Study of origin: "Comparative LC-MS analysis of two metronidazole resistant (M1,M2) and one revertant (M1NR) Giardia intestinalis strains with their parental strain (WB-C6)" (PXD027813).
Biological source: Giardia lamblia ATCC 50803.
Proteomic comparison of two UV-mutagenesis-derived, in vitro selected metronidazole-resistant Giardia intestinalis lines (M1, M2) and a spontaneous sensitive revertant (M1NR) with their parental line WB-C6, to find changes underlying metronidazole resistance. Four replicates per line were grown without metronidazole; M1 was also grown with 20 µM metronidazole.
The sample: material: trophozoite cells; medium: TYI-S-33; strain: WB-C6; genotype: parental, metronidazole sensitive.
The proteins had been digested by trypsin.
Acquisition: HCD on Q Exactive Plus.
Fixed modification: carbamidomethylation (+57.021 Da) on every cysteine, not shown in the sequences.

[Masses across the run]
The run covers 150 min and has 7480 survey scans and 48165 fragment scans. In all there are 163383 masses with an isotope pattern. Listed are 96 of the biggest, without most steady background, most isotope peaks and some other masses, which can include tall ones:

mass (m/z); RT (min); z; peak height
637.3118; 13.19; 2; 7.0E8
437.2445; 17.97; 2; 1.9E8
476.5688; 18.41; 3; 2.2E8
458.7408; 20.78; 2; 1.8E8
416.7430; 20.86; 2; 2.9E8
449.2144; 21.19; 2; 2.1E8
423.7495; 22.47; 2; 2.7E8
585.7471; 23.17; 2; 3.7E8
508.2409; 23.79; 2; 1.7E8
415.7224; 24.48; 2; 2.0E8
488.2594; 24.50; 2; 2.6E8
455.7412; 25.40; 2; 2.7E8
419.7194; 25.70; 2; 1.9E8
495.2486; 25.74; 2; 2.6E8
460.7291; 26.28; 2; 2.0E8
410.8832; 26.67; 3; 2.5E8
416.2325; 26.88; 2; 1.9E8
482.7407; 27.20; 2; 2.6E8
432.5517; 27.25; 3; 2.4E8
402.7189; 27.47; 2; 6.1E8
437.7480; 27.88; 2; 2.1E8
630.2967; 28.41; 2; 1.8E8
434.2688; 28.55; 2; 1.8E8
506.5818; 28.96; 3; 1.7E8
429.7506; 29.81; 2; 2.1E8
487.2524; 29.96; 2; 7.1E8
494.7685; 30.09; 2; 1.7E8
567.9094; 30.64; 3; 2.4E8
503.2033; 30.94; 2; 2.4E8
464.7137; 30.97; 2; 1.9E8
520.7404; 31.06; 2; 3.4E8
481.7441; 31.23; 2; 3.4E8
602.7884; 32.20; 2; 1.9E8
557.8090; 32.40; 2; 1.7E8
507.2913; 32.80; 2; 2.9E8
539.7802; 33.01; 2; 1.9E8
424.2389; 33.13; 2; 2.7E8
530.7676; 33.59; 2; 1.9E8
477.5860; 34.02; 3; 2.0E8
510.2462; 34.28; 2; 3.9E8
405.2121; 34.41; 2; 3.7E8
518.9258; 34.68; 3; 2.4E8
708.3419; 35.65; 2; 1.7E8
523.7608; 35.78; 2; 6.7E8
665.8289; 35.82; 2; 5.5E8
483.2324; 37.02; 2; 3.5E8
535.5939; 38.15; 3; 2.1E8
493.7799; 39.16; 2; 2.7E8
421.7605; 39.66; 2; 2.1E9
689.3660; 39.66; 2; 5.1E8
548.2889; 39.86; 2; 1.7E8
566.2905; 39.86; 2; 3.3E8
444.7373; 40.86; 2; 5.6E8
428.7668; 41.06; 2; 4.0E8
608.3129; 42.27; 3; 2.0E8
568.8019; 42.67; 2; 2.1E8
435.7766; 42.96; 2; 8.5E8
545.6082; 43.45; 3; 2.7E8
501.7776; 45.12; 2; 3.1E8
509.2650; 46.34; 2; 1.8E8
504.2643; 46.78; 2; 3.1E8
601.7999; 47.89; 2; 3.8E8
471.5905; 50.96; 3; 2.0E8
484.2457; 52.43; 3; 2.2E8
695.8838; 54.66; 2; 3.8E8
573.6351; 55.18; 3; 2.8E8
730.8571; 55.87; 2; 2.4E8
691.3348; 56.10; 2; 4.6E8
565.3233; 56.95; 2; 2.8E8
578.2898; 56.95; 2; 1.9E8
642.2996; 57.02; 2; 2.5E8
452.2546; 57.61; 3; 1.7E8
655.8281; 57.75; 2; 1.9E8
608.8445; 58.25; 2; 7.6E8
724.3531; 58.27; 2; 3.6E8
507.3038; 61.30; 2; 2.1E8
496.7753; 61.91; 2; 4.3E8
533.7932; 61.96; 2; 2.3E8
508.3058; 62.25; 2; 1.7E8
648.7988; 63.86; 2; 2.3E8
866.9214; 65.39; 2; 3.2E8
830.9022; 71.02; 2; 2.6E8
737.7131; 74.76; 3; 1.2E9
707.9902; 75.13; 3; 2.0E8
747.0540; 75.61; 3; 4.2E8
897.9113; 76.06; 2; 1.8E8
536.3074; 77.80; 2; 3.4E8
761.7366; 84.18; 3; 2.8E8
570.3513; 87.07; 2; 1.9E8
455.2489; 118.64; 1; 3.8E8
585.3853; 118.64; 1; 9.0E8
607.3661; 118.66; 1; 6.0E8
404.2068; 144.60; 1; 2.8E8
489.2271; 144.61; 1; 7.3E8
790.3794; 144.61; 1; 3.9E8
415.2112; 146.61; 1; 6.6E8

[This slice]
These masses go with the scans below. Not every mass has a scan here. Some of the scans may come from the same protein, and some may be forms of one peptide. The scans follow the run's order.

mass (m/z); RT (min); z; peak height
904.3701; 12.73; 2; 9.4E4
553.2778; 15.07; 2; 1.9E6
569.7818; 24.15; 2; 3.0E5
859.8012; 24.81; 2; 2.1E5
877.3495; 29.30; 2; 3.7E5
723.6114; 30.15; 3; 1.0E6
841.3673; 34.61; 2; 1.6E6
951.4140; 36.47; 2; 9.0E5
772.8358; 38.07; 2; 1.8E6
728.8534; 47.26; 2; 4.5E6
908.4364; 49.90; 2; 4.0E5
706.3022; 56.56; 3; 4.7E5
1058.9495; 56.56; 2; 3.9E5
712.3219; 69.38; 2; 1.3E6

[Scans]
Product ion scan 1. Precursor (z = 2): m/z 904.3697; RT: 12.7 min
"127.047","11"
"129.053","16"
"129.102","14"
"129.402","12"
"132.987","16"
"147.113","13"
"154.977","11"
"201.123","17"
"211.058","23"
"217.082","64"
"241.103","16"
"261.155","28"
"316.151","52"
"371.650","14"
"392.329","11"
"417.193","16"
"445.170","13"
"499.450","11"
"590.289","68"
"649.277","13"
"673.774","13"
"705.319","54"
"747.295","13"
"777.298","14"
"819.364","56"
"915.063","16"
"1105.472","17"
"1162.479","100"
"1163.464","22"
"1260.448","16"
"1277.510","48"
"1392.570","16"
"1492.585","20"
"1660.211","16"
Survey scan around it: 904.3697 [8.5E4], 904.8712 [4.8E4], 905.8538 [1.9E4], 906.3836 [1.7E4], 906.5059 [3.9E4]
Interpreted peaks: {"147.11": "y1", "261.16": "y2", "590.29": "y6", "705.32": "y7", "819.36": "y8", "1105.47": "y11", "1162.48": "y12", "1277.51": "y13", "1492.59": "y15", "217.08": "b2", "316.15": "b3", "417.19": "b4", "129.10": "y1-18", "201.12": "int(VT)"}
Proposed sequence: TDVTNDGGNDNN[Deamidated]GGNTNK (near certain)
Source protein: VSP (GL50803_00113304, A8BP21)

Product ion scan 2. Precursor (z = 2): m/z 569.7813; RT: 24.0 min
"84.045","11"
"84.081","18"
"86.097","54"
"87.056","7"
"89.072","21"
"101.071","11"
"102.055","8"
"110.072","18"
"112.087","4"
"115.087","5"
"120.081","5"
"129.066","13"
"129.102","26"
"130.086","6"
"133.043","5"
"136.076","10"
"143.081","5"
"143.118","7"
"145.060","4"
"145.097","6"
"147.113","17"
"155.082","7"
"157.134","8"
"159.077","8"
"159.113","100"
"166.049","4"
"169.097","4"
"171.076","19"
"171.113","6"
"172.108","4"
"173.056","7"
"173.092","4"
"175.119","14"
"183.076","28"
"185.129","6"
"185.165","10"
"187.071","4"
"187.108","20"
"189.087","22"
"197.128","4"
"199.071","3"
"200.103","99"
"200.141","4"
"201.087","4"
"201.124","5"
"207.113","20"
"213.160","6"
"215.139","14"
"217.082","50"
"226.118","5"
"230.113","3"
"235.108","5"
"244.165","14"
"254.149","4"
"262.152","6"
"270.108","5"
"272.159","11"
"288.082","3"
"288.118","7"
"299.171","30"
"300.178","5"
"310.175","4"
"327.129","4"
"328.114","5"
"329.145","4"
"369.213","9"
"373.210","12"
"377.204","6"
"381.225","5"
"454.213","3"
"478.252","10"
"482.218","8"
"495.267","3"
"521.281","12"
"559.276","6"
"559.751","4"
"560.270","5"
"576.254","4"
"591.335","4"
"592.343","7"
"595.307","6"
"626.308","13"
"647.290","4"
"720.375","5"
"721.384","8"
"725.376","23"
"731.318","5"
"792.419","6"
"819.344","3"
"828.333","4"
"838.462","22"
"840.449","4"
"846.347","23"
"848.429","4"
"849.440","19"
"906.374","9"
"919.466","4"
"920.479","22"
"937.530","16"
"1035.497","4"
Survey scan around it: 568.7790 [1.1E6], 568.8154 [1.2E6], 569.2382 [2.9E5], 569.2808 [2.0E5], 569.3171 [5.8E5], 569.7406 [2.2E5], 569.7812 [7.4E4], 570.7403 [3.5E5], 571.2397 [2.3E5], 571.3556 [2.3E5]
Interpreted peaks: {"147.11": "y1", "377.20": "y3", "478.25": "y4", "591.34": "y5", "720.38": "y6", "848.43": "y8", "919.47": "y9", "217.08": "b2", "288.12": "b3", "129.10": "y1-18", "130.09": "y1-17", "199.07": "b2-18", "270.11": "b3-18", "327.13": "b4-18", "189.09": "a2", "559.28": "precursor-18^2", "84.05": "imm E-18", "84.08": "imm K-17", "86.10": "imm L/I", "102.06": "imm E", "592.34": "y5 M+1", "721.38": "y6 M+1", "849.44": "y8 M+1"}
Proposed sequence: TDAGAEITTEK selected as M+3 (very likely)
Source protein: VSP (GL50803_00113304, A8BP21)

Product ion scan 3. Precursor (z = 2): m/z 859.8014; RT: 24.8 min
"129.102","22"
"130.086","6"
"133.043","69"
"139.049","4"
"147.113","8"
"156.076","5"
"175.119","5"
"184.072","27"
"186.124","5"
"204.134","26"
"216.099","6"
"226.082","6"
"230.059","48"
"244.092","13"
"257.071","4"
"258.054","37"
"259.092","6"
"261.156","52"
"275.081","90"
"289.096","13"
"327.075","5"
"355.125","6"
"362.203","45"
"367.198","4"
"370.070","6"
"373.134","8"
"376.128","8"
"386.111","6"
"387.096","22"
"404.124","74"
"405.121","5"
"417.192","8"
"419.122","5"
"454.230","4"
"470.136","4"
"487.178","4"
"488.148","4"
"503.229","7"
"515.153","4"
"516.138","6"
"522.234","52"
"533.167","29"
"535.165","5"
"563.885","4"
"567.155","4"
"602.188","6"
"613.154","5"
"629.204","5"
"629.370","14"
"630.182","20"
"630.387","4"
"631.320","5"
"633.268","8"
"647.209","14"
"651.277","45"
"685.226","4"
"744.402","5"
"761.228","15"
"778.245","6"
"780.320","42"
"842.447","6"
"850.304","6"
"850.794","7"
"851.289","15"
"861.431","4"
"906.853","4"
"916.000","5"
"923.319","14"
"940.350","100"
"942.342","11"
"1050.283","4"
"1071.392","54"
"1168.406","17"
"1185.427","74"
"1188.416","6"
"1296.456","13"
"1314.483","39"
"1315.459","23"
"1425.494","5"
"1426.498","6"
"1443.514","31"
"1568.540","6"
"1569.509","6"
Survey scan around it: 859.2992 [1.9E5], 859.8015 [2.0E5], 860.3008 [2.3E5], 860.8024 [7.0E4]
Interpreted peaks: {"147.11": "y1", "204.13": "y2", "261.16": "y3", "362.20": "y4", "522.23": "y5", "651.28": "y6", "780.32": "y7", "940.35": "y8", "1071.39": "y9", "1185.43": "y10", "1314.48": "y11", "1443.51": "y12", "275.08": "b2", "404.12": "b3", "533.17": "b4", "647.21": "b5", "778.25": "b6", "129.10": "y1-18", "130.09": "y1-17", "186.12": "y2-18", "633.27": "y6-18", "923.32": "y8-17", "1168.41": "y10-17", "1296.46": "y11-18", "1426.50": "y12-17", "257.07": "b2-18", "258.05": "b2-17", "386.11": "b3-18", "387.10": "b3-17", "515.15": "b4-18", "516.14": "b4-17", "629.20": "b5-18", "630.18": "b5-17", "761.23": "b6-17", "133.04": "a1", "376.13": "a3", "850.79": "precursor-17^2", "216.10": "int(TGG)", "226.08": "int(NE-18)", "244.09": "int(NE)", "259.09": "int(EE)", "355.13": "int(NEE-18)", "373.13": "int(NEE)", "419.12": "int(CEE)", "487.18": "int(NEEN)", "535.17": "int(ENMC)", "851.29": "precursor-17^2 M+1"}
Proposed sequence: CNEENMCEECTGGK selected as M+1 (near certain)
Source protein: VSP (GL50803_00113304, A8BP21)

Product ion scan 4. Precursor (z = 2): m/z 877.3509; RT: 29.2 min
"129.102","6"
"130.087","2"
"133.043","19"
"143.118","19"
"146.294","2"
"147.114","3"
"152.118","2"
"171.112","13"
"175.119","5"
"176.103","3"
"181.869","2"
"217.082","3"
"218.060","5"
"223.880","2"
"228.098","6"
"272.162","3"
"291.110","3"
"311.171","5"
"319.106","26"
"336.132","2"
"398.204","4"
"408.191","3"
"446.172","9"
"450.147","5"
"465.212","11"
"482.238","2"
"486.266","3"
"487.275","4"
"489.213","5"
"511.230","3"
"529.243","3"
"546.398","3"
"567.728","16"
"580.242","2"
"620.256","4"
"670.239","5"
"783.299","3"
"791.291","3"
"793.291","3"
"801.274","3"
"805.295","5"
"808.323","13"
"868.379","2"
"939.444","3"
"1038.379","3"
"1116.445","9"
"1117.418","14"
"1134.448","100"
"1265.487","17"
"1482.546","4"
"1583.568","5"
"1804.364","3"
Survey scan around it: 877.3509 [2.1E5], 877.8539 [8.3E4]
Interpreted peaks: {"147.11": "y1", "408.19": "y3", "465.21": "y4", "580.24": "y5", "808.32": "y7", "1134.45": "y10", "567.73": "y10^2", "1265.49": "y11", "1482.55": "y13", "1583.57": "y14", "171.11": "b2", "272.16": "b3", "489.21": "b5", "620.26": "b6", "129.10": "y1-18", "130.09": "y1-17", "791.29": "y7-17", "1116.45": "y10-18", "1117.42": "y10-17", "783.30": "y14-18^2", "311.17": "b4-18", "143.12": "a2", "218.06": "int(GC)", "319.11": "int(TGC)", "450.15": "int(TGCM)", "670.24": "int(PNDNND)", "133.04": "imm C(cam)"}
Proposed sequence: AVTGCMPNDNNDGTCK (near certain)
Source protein: VSP (GL50803_00113304, A8BP21)

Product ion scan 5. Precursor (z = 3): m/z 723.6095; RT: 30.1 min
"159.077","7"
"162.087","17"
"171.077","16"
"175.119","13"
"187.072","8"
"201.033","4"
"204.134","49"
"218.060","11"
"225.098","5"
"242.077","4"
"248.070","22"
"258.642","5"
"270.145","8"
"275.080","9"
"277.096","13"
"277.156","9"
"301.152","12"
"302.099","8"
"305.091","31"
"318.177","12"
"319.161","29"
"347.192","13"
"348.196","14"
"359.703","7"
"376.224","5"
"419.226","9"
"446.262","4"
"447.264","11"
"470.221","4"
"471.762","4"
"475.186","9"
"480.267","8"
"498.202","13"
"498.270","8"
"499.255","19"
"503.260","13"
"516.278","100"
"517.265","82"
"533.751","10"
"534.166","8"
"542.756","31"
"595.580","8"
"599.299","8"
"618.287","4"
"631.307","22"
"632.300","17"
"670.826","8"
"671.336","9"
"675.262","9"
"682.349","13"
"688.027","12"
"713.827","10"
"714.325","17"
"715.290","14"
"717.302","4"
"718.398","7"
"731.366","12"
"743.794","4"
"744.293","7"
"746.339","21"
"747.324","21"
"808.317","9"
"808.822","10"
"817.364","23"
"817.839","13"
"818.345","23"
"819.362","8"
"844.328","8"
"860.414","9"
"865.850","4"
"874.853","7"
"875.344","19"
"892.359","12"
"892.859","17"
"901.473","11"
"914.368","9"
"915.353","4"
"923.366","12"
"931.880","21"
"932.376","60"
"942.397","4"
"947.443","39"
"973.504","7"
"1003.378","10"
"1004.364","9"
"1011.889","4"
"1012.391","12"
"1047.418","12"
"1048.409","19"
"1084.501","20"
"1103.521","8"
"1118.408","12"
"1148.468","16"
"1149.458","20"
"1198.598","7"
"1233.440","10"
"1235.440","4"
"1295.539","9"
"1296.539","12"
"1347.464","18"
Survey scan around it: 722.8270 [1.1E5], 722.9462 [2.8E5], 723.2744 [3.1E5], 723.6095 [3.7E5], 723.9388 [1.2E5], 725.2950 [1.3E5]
Interpreted peaks: {"204.13": "y2", "318.18": "y3", "419.23": "y4", "516.28": "y5", "258.64": "y5^2", "631.31": "y6", "746.34": "y7", "817.36": "y8", "1047.42": "y10", "1148.47": "y11", "1295.54": "y12", "817.84": "y15^2", "875.34": "y16^2", "932.38": "y17^2", "1012.39": "y18^2", "675.26": "y18^3", "305.09": "b3", "534.17": "b5", "301.15": "y3-17", "498.27": "y5-18", "499.26": "y5-17", "808.82": "y15-18^2", "923.37": "y17-18^2", "1003.38": "y18-18^2", "277.10": "a3", "302.10": "int(DDA)", "818.35": "y15^2 M+1", "1296.54": "y12 M+1"}
Proposed sequence: SGCNDN[Deamidated]SHFTDDADDPTNGK selected as M+1 (likely)
Source protein: VSP (GL50803_00113304, A8BP21), if the peptide is right

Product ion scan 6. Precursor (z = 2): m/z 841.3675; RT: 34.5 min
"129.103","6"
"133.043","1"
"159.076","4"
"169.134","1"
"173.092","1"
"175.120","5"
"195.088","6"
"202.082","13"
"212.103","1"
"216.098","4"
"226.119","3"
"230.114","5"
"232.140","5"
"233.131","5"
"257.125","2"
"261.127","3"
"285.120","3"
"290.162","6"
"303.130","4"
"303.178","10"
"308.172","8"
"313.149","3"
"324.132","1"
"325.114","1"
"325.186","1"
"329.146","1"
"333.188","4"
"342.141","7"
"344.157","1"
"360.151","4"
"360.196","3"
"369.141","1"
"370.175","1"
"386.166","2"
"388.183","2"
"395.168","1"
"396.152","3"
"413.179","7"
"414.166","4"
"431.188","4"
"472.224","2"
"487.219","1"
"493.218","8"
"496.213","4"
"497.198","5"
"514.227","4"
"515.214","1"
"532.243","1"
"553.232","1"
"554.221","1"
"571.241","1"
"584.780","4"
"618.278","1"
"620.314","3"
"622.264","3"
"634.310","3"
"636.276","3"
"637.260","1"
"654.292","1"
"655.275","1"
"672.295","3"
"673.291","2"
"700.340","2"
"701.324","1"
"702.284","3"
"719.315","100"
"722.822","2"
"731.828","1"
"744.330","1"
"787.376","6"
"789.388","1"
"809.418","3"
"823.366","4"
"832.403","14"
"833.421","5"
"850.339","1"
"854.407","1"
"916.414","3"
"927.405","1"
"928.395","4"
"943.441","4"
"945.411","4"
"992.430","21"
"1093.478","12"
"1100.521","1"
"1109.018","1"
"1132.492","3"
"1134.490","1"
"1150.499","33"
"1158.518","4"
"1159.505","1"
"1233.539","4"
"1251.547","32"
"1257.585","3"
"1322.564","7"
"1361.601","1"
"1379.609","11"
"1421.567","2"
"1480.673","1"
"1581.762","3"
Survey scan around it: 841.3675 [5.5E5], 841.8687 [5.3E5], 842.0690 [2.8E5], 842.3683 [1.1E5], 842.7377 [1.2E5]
Interpreted peaks: {"175.12": "y1", "232.14": "y2", "333.19": "y3", "493.22": "y4", "622.26": "y5", "719.32": "y6", "832.40": "y7", "992.43": "y8", "1093.48": "y9", "1150.50": "y10", "1251.55": "y11", "1379.61": "y13", "202.08": "b2", "303.13": "b3", "360.15": "b4", "431.19": "b5", "532.24": "b6", "850.34": "b9", "702.28": "y6-17", "1132.49": "y10-18", "1233.54": "y11-18", "1361.60": "y13-18", "731.83": "y14-18^2", "285.12": "b3-18", "342.14": "b4-18", "413.18": "b5-18", "414.17": "b5-17", "514.23": "b6-18", "515.21": "b6-17", "571.24": "b7-18", "672.30": "b8-18", "945.41": "b10-18", "159.08": "int(TG)", "173.09": "int(AT)", "212.10": "int(TGA-18)", "216.10": "int(NT)", "230.11": "int(TGA)", "344.16": "int(NTGA)", "472.22": "int(TCIP)", "133.04": "imm C(cam)"}
Proposed sequence: SNTGATGTCIPECTGR (near certain)
Source protein: VSP (GL50803_00113304, A8BP21)
Probable co-eluting peptide: HGIPNASHEPQVVNQESGGAPDQR, charge 3, m/z 842.07; its peaks: b2 195.09, y2 303.18, b3 308.17, y7 700.34, y8 787.38, y9 916.41, b9 943.44, y11 1158.52, y12 1257.59, y15 1581.76

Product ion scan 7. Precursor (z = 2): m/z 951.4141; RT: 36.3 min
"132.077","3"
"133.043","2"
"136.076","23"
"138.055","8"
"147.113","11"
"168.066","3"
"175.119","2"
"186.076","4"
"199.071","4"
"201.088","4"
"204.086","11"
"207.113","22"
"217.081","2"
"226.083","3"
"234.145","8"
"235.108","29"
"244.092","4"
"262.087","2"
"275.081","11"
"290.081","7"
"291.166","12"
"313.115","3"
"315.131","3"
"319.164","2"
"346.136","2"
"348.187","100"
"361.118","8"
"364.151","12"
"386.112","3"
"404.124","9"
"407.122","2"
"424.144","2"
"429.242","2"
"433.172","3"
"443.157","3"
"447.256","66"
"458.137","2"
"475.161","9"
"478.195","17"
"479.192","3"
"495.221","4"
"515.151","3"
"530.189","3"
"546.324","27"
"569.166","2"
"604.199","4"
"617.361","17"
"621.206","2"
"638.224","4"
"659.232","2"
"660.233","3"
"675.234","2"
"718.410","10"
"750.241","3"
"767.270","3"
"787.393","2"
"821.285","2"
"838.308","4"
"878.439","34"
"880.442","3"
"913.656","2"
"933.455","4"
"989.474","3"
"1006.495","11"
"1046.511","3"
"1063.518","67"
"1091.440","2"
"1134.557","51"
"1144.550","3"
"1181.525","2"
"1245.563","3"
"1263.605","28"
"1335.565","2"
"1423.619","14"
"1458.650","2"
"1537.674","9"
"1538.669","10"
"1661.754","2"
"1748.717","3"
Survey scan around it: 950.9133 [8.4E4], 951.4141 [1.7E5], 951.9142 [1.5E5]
Interpreted peaks: {"147.11": "y1", "234.15": "y2", "291.17": "y3", "348.19": "y4", "447.26": "y5", "546.32": "y6", "617.36": "y7", "718.41": "y8", "878.44": "y9", "1006.50": "y10", "1063.52": "y11", "1134.56": "y12", "1263.61": "y13", "1423.62": "y14", "1537.67": "y15", "235.11": "b2", "364.15": "b3", "478.20": "b4", "638.22": "b5", "767.27": "b6", "838.31": "b7", "429.24": "y5-18", "989.47": "y10-17", "346.14": "b3-18", "750.24": "b6-17", "207.11": "a2", "201.09": "int(AE)", "226.08": "int(EN-18)", "244.09": "int(EN)", "262.09": "int(CT)", "275.08": "int(NC)", "290.08": "int(CE)", "315.13": "int(AEN)", "361.12": "int(CEA)", "386.11": "int(ENC-18)", "404.12": "int(ENC)", "475.16": "int(AENC)", "133.04": "imm C(cam)", "136.08": "imm Y", "1538.67": "y15 M+1"}
Proposed sequence: YAENCEAGQCTAVVGGSK selected as M+1 (near certain)
Source protein: VSP (GL50803_00113304, A8BP21)

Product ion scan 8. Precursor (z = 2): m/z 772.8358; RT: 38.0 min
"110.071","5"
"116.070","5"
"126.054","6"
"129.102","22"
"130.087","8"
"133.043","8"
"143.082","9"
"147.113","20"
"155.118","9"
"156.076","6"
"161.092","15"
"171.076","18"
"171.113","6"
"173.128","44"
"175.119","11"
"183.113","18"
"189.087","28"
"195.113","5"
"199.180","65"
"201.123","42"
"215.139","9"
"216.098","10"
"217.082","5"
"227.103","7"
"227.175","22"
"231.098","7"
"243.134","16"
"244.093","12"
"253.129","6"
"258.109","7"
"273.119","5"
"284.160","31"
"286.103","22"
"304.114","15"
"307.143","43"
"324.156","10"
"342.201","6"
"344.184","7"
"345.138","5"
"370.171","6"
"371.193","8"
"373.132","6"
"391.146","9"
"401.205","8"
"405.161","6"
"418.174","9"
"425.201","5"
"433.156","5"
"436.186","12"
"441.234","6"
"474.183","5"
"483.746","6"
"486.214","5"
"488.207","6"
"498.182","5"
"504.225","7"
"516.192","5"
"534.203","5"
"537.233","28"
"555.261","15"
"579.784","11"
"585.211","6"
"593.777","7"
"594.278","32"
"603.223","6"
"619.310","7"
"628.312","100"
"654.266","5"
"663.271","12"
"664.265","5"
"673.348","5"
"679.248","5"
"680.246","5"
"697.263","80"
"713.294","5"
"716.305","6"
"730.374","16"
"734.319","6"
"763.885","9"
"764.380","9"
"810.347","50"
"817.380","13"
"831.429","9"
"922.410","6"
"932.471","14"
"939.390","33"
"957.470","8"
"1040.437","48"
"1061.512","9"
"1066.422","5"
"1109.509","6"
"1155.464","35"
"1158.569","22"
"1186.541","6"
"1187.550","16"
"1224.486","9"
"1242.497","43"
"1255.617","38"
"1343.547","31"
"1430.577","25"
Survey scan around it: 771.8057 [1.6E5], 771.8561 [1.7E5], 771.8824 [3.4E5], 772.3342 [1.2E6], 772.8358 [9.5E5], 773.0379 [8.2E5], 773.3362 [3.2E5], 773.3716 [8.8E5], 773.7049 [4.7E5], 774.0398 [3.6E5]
Interpreted peaks: {"147.11": "y1", "307.14": "y2", "436.19": "y3", "537.23": "y4", "697.26": "y5", "810.35": "y6", "939.39": "y7", "1040.44": "y8", "1155.46": "y9", "1242.50": "y10", "1343.55": "y11", "1430.58": "y12", "201.12": "b2", "504.23": "b5", "734.32": "b7", "129.10": "y1-18", "130.09": "y1-17", "418.17": "y3-18", "679.25": "y5-18", "1224.49": "y10-18", "663.27": "y11-18^2", "183.11": "b2-18", "284.16": "b3-18", "371.19": "b4-18", "486.21": "b5-18", "716.31": "b7-18", "173.13": "a2", "161.09": "int(ST-28)", "171.08": "int(ST-18)", "189.09": "int(ST)", "215.14": "int(EI-28)", "217.08": "int(DT)", "231.10": "int(TE)", "243.13": "int(EI)", "286.10": "int(TSD-18)", "304.11": "int(TSD)", "344.18": "int(TEI)", "391.15": "int(STSD)", "405.16": "int(TSDT)", "433.16": "int(SDTE)", "133.04": "imm C(cam)", "680.25": "y5-18 M+1"}
Proposed sequence: ISTSDTEICTECK selected as M+1 (near certain)
Source protein: VSP (GL50803_00113304, A8BP21)

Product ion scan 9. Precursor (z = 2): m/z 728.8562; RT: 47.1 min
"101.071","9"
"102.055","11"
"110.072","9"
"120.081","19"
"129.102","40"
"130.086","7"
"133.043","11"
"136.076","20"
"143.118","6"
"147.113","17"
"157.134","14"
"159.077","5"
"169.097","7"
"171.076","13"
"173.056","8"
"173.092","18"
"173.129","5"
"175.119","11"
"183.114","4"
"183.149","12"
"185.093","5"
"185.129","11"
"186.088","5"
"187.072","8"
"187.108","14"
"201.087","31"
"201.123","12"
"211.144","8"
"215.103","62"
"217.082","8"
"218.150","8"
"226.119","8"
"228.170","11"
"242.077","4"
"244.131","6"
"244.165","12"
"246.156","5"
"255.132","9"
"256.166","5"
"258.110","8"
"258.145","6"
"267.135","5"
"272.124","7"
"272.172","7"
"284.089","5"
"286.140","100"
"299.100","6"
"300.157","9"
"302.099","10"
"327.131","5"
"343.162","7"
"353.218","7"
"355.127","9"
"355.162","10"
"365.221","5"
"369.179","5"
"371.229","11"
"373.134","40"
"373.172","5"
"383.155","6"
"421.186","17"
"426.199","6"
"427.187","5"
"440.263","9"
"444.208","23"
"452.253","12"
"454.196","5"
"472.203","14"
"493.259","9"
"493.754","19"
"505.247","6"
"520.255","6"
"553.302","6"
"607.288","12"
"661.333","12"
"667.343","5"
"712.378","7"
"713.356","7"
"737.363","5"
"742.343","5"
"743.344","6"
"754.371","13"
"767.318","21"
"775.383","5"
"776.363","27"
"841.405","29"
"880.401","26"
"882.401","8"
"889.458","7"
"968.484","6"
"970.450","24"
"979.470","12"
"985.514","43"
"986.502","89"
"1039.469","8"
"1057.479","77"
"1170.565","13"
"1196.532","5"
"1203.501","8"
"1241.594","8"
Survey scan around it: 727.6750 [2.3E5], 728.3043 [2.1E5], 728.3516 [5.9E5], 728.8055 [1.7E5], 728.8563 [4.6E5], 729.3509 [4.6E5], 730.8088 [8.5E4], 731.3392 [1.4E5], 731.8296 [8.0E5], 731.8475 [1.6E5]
Interpreted peaks: {"147.11": "y1", "244.17": "y2", "505.25": "y4", "661.33": "y6", "775.38": "y7", "985.51": "y9", "493.26": "y9^2", "201.09": "b2", "258.11": "b3", "373.13": "b4", "472.20": "b5", "129.10": "y1-18", "130.09": "y1-17", "968.48": "y9-17", "355.13": "b4-18", "454.20": "b5-18", "1196.53": "b12-17", "173.09": "a2", "444.21": "a5", "102.06": "imm E", "133.04": "imm C(cam)"}
Proposed sequence: AEGDVPINGVCTPK (near certain)
Source protein: VSP (GL50803_00113304, A8BP21)
Probable co-eluting peptide: VDALSESSNTSFAK, charge 2, m/z 728.35; its peaks: b2 215.10, y2 218.15, b3 286.14, y3 365.22, y4 452.25, y6 667.34, y7 754.37, y8 841.41, y9 970.45, y10 1057.48, y11 1170.57, y12 1241.59

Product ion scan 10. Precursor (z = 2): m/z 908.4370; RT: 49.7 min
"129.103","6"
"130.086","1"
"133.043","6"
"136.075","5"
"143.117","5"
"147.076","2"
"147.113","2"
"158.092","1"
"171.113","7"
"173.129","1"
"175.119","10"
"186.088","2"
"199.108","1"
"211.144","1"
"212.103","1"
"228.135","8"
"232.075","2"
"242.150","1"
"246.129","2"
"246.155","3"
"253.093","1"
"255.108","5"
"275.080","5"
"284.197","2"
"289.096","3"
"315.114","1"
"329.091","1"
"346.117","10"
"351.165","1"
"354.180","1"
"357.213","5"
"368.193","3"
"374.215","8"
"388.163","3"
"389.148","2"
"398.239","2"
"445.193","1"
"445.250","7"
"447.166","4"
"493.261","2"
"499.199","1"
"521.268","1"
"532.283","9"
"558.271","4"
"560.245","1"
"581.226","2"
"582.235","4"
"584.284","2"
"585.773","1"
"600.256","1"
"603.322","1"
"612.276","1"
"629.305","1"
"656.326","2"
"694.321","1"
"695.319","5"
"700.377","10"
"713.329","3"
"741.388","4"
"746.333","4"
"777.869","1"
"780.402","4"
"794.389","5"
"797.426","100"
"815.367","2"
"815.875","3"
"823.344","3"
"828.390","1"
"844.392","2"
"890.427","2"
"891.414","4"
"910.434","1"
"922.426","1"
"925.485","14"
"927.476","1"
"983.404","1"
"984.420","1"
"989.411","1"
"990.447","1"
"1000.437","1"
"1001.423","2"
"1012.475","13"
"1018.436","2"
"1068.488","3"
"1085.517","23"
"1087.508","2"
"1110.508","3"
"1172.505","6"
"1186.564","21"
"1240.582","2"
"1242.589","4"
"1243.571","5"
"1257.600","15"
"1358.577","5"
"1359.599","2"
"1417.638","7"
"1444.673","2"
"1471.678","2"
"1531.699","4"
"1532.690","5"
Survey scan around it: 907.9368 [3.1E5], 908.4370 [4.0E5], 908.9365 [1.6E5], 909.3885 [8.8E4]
Interpreted peaks: {"175.12": "y1", "246.16": "y2", "374.22": "y4", "445.25": "y5", "532.28": "y6", "603.32": "y7", "700.38": "y8", "797.43": "y9", "925.49": "y10", "1085.52": "y11", "1186.56": "y12", "1257.60": "y13", "1417.64": "y14", "171.11": "b2", "284.20": "b3", "398.24": "b4", "558.27": "b5", "629.31": "b6", "1018.44": "b9", "158.09": "y1-17", "780.40": "y9-17", "1068.49": "y11-17", "1240.58": "y13-17", "612.28": "b6-17", "713.33": "b7-17", "1000.44": "b9-18", "1001.42": "b9-17", "143.12": "a2", "990.45": "a9", "228.14": "int(LN)", "232.08": "int(CA)", "275.08": "int(NC)", "289.10": "int(CQ)", "346.12": "int(NCA)", "388.16": "int(LNC)", "447.17": "int(NCAT)", "133.04": "imm C(cam)"}
Proposed sequence: GILNCATCQPPASAGAAR selected as M+1 (near certain)
Source protein: VSP (GL50803_00113304, A8BP21)

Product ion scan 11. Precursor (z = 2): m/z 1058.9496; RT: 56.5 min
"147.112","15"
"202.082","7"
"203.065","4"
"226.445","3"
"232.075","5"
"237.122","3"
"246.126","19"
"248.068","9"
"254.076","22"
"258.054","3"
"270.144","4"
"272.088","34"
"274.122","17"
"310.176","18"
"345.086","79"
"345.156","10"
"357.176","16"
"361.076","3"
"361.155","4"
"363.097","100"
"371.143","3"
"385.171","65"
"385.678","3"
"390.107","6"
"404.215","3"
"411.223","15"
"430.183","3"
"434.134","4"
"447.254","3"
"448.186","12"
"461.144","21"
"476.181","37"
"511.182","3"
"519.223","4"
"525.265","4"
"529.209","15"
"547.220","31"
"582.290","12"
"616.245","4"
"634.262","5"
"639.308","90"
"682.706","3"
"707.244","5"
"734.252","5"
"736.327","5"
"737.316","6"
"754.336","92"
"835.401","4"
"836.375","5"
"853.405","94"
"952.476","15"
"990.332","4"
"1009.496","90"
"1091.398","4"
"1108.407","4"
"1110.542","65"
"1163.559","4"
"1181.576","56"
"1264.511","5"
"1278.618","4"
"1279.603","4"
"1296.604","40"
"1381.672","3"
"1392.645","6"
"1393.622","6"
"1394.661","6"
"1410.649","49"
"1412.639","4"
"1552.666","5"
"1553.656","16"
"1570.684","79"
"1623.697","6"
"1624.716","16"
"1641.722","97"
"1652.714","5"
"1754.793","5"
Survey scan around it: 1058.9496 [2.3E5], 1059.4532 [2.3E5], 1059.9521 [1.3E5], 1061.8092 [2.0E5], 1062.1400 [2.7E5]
Interpreted peaks: {"147.11": "y1", "310.18": "y2", "411.22": "y3", "525.27": "y4", "582.29": "y5", "639.31": "y6", "754.34": "y7", "853.41": "y8", "952.48": "y9", "1009.50": "y10", "1110.54": "y11", "1181.58": "y12", "1296.60": "y13", "1410.65": "y14", "1570.68": "y15", "1641.72": "y16", "1754.79": "y17", "203.07": "b2", "363.10": "b3", "476.18": "b4", "547.22": "b5", "707.24": "b6", "1108.41": "b10", "1264.51": "b12", "736.33": "y7-18", "737.32": "y7-17", "835.40": "y8-18", "836.38": "y8-17", "1163.56": "y12-18", "1392.65": "y14-18", "1393.62": "y14-17", "1552.67": "y15-18", "1553.66": "y15-17", "1623.70": "y16-18", "345.09": "b3-18", "529.21": "b5-18", "990.33": "b9-17", "448.19": "a4", "519.22": "a5", "232.08": "int(AC)", "246.13": "int(CI-28)", "248.07": "int(SC)", "274.12": "int(CI)", "345.16": "int(CIA)", "361.16": "int(SCI)", "390.11": "int(CND)", "461.14": "int(ACND)"}
Proposed sequence: DSCIACNDATGVVDGGNTYK (near certain)
Source protein: VSP (GL50803_00113304, A8BP21)

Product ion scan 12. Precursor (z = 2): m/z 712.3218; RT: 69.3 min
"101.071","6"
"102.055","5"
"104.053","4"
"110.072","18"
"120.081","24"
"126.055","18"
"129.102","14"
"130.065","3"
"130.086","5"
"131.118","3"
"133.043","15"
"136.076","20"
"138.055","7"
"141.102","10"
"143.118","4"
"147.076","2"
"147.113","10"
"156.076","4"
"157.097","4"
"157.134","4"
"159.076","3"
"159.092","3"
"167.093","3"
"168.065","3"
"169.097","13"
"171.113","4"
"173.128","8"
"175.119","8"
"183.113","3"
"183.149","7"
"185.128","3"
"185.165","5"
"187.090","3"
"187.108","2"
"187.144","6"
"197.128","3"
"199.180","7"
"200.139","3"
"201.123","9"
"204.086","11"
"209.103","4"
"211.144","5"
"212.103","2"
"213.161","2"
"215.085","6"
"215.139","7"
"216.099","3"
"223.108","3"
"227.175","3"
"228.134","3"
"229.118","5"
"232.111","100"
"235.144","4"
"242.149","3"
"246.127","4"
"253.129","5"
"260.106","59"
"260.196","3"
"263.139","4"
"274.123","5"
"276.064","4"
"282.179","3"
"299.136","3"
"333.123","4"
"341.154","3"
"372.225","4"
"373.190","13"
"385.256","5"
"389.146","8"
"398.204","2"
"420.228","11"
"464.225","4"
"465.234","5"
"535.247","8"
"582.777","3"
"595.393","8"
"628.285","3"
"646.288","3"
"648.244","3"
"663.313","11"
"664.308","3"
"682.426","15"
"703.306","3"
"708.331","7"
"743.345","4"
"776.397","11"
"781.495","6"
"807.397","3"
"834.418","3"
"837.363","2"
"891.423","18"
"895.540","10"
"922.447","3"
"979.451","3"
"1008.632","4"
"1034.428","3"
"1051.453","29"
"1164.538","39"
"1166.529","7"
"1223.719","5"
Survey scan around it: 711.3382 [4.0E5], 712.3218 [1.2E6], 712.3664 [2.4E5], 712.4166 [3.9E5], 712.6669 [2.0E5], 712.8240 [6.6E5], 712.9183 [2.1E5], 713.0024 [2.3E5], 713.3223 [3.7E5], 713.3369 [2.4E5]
Interpreted peaks: {"147.11": "y1", "260.20": "y2", "420.23": "y3", "663.31": "y5", "776.40": "y6", "891.42": "y7", "1051.45": "y8", "1164.54": "y9", "582.78": "y9^2", "260.11": "b2", "373.19": "b3", "648.24": "b5", "129.10": "y1-18", "130.09": "y1-17", "646.29": "y5-17", "1034.43": "y8-17", "133.04": "a1", "232.11": "a2", "185.17": "int(VL-28)", "213.16": "int(VL)", "229.12": "int(DI)", "242.15": "int(IQ)", "246.13": "int(LC-28)", "274.12": "int(LC)", "276.06": "int(CD)", "389.15": "int(LCD)", "101.07": "imm Q"}
Proposed sequence: CVLCDIQDCIK (near certain)
Source protein: VSP (GL50803_00113304, A8BP21)
Probable co-eluting peptide: VTGGTLNVSPLPIR, charge 2, m/z 712.42; its peaks: y1 175.12, b2 201.12, y3 385.26, y5 595.39, y6 682.43, y7 781.50, y8 895.54

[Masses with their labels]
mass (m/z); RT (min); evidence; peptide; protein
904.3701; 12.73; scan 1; TDVTNDGGNDNN[Deamidated]GGNTNK; VSP (A8BP21)
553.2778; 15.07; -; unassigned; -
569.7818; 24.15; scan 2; TDAGAEITTEK selected as M+3; VSP (A8BP21)
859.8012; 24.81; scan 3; CNEENMCEECTGGK selected as M+1; VSP (A8BP21)
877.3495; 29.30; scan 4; AVTGCMPNDNNDGTCK; VSP (A8BP21)
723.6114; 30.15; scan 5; SGCNDN[Deamidated]SHFTDDADDPTNGK selected as M+1 (uncertain); VSP (A8BP21), if the peptide is right
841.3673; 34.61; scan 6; SNTGATGTCIPECTGR; VSP (A8BP21)
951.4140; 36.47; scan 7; YAENCEAGQCTAVVGGSK selected as M+1; VSP (A8BP21)
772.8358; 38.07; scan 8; ISTSDTEICTECK selected as M+1; VSP (A8BP21)
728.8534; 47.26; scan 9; AEGDVPINGVCTPK; VSP (A8BP21)
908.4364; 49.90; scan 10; GILNCATCQPPASAGAAR selected as M+1; VSP (A8BP21)
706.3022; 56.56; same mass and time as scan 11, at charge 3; DSCIACNDATGVVDGGNTYK; VSP (A8BP21)
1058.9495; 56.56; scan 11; DSCIACNDATGVVDGGNTYK; VSP (A8BP21)
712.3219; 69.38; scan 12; CVLCDIQDCIK; VSP (A8BP21)

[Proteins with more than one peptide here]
- Scans 1, 2, 3, 4, 6, 7, 8, 9, 10, 11 and 12: 11 peptides of VSP (GL50803_00113304, A8BP21). These scans cover residues 32-58, 70-80, 143-180, 313-337, 391-424, 447-462 and 583-600 of its 636 residues. Scan 5 may belong here too.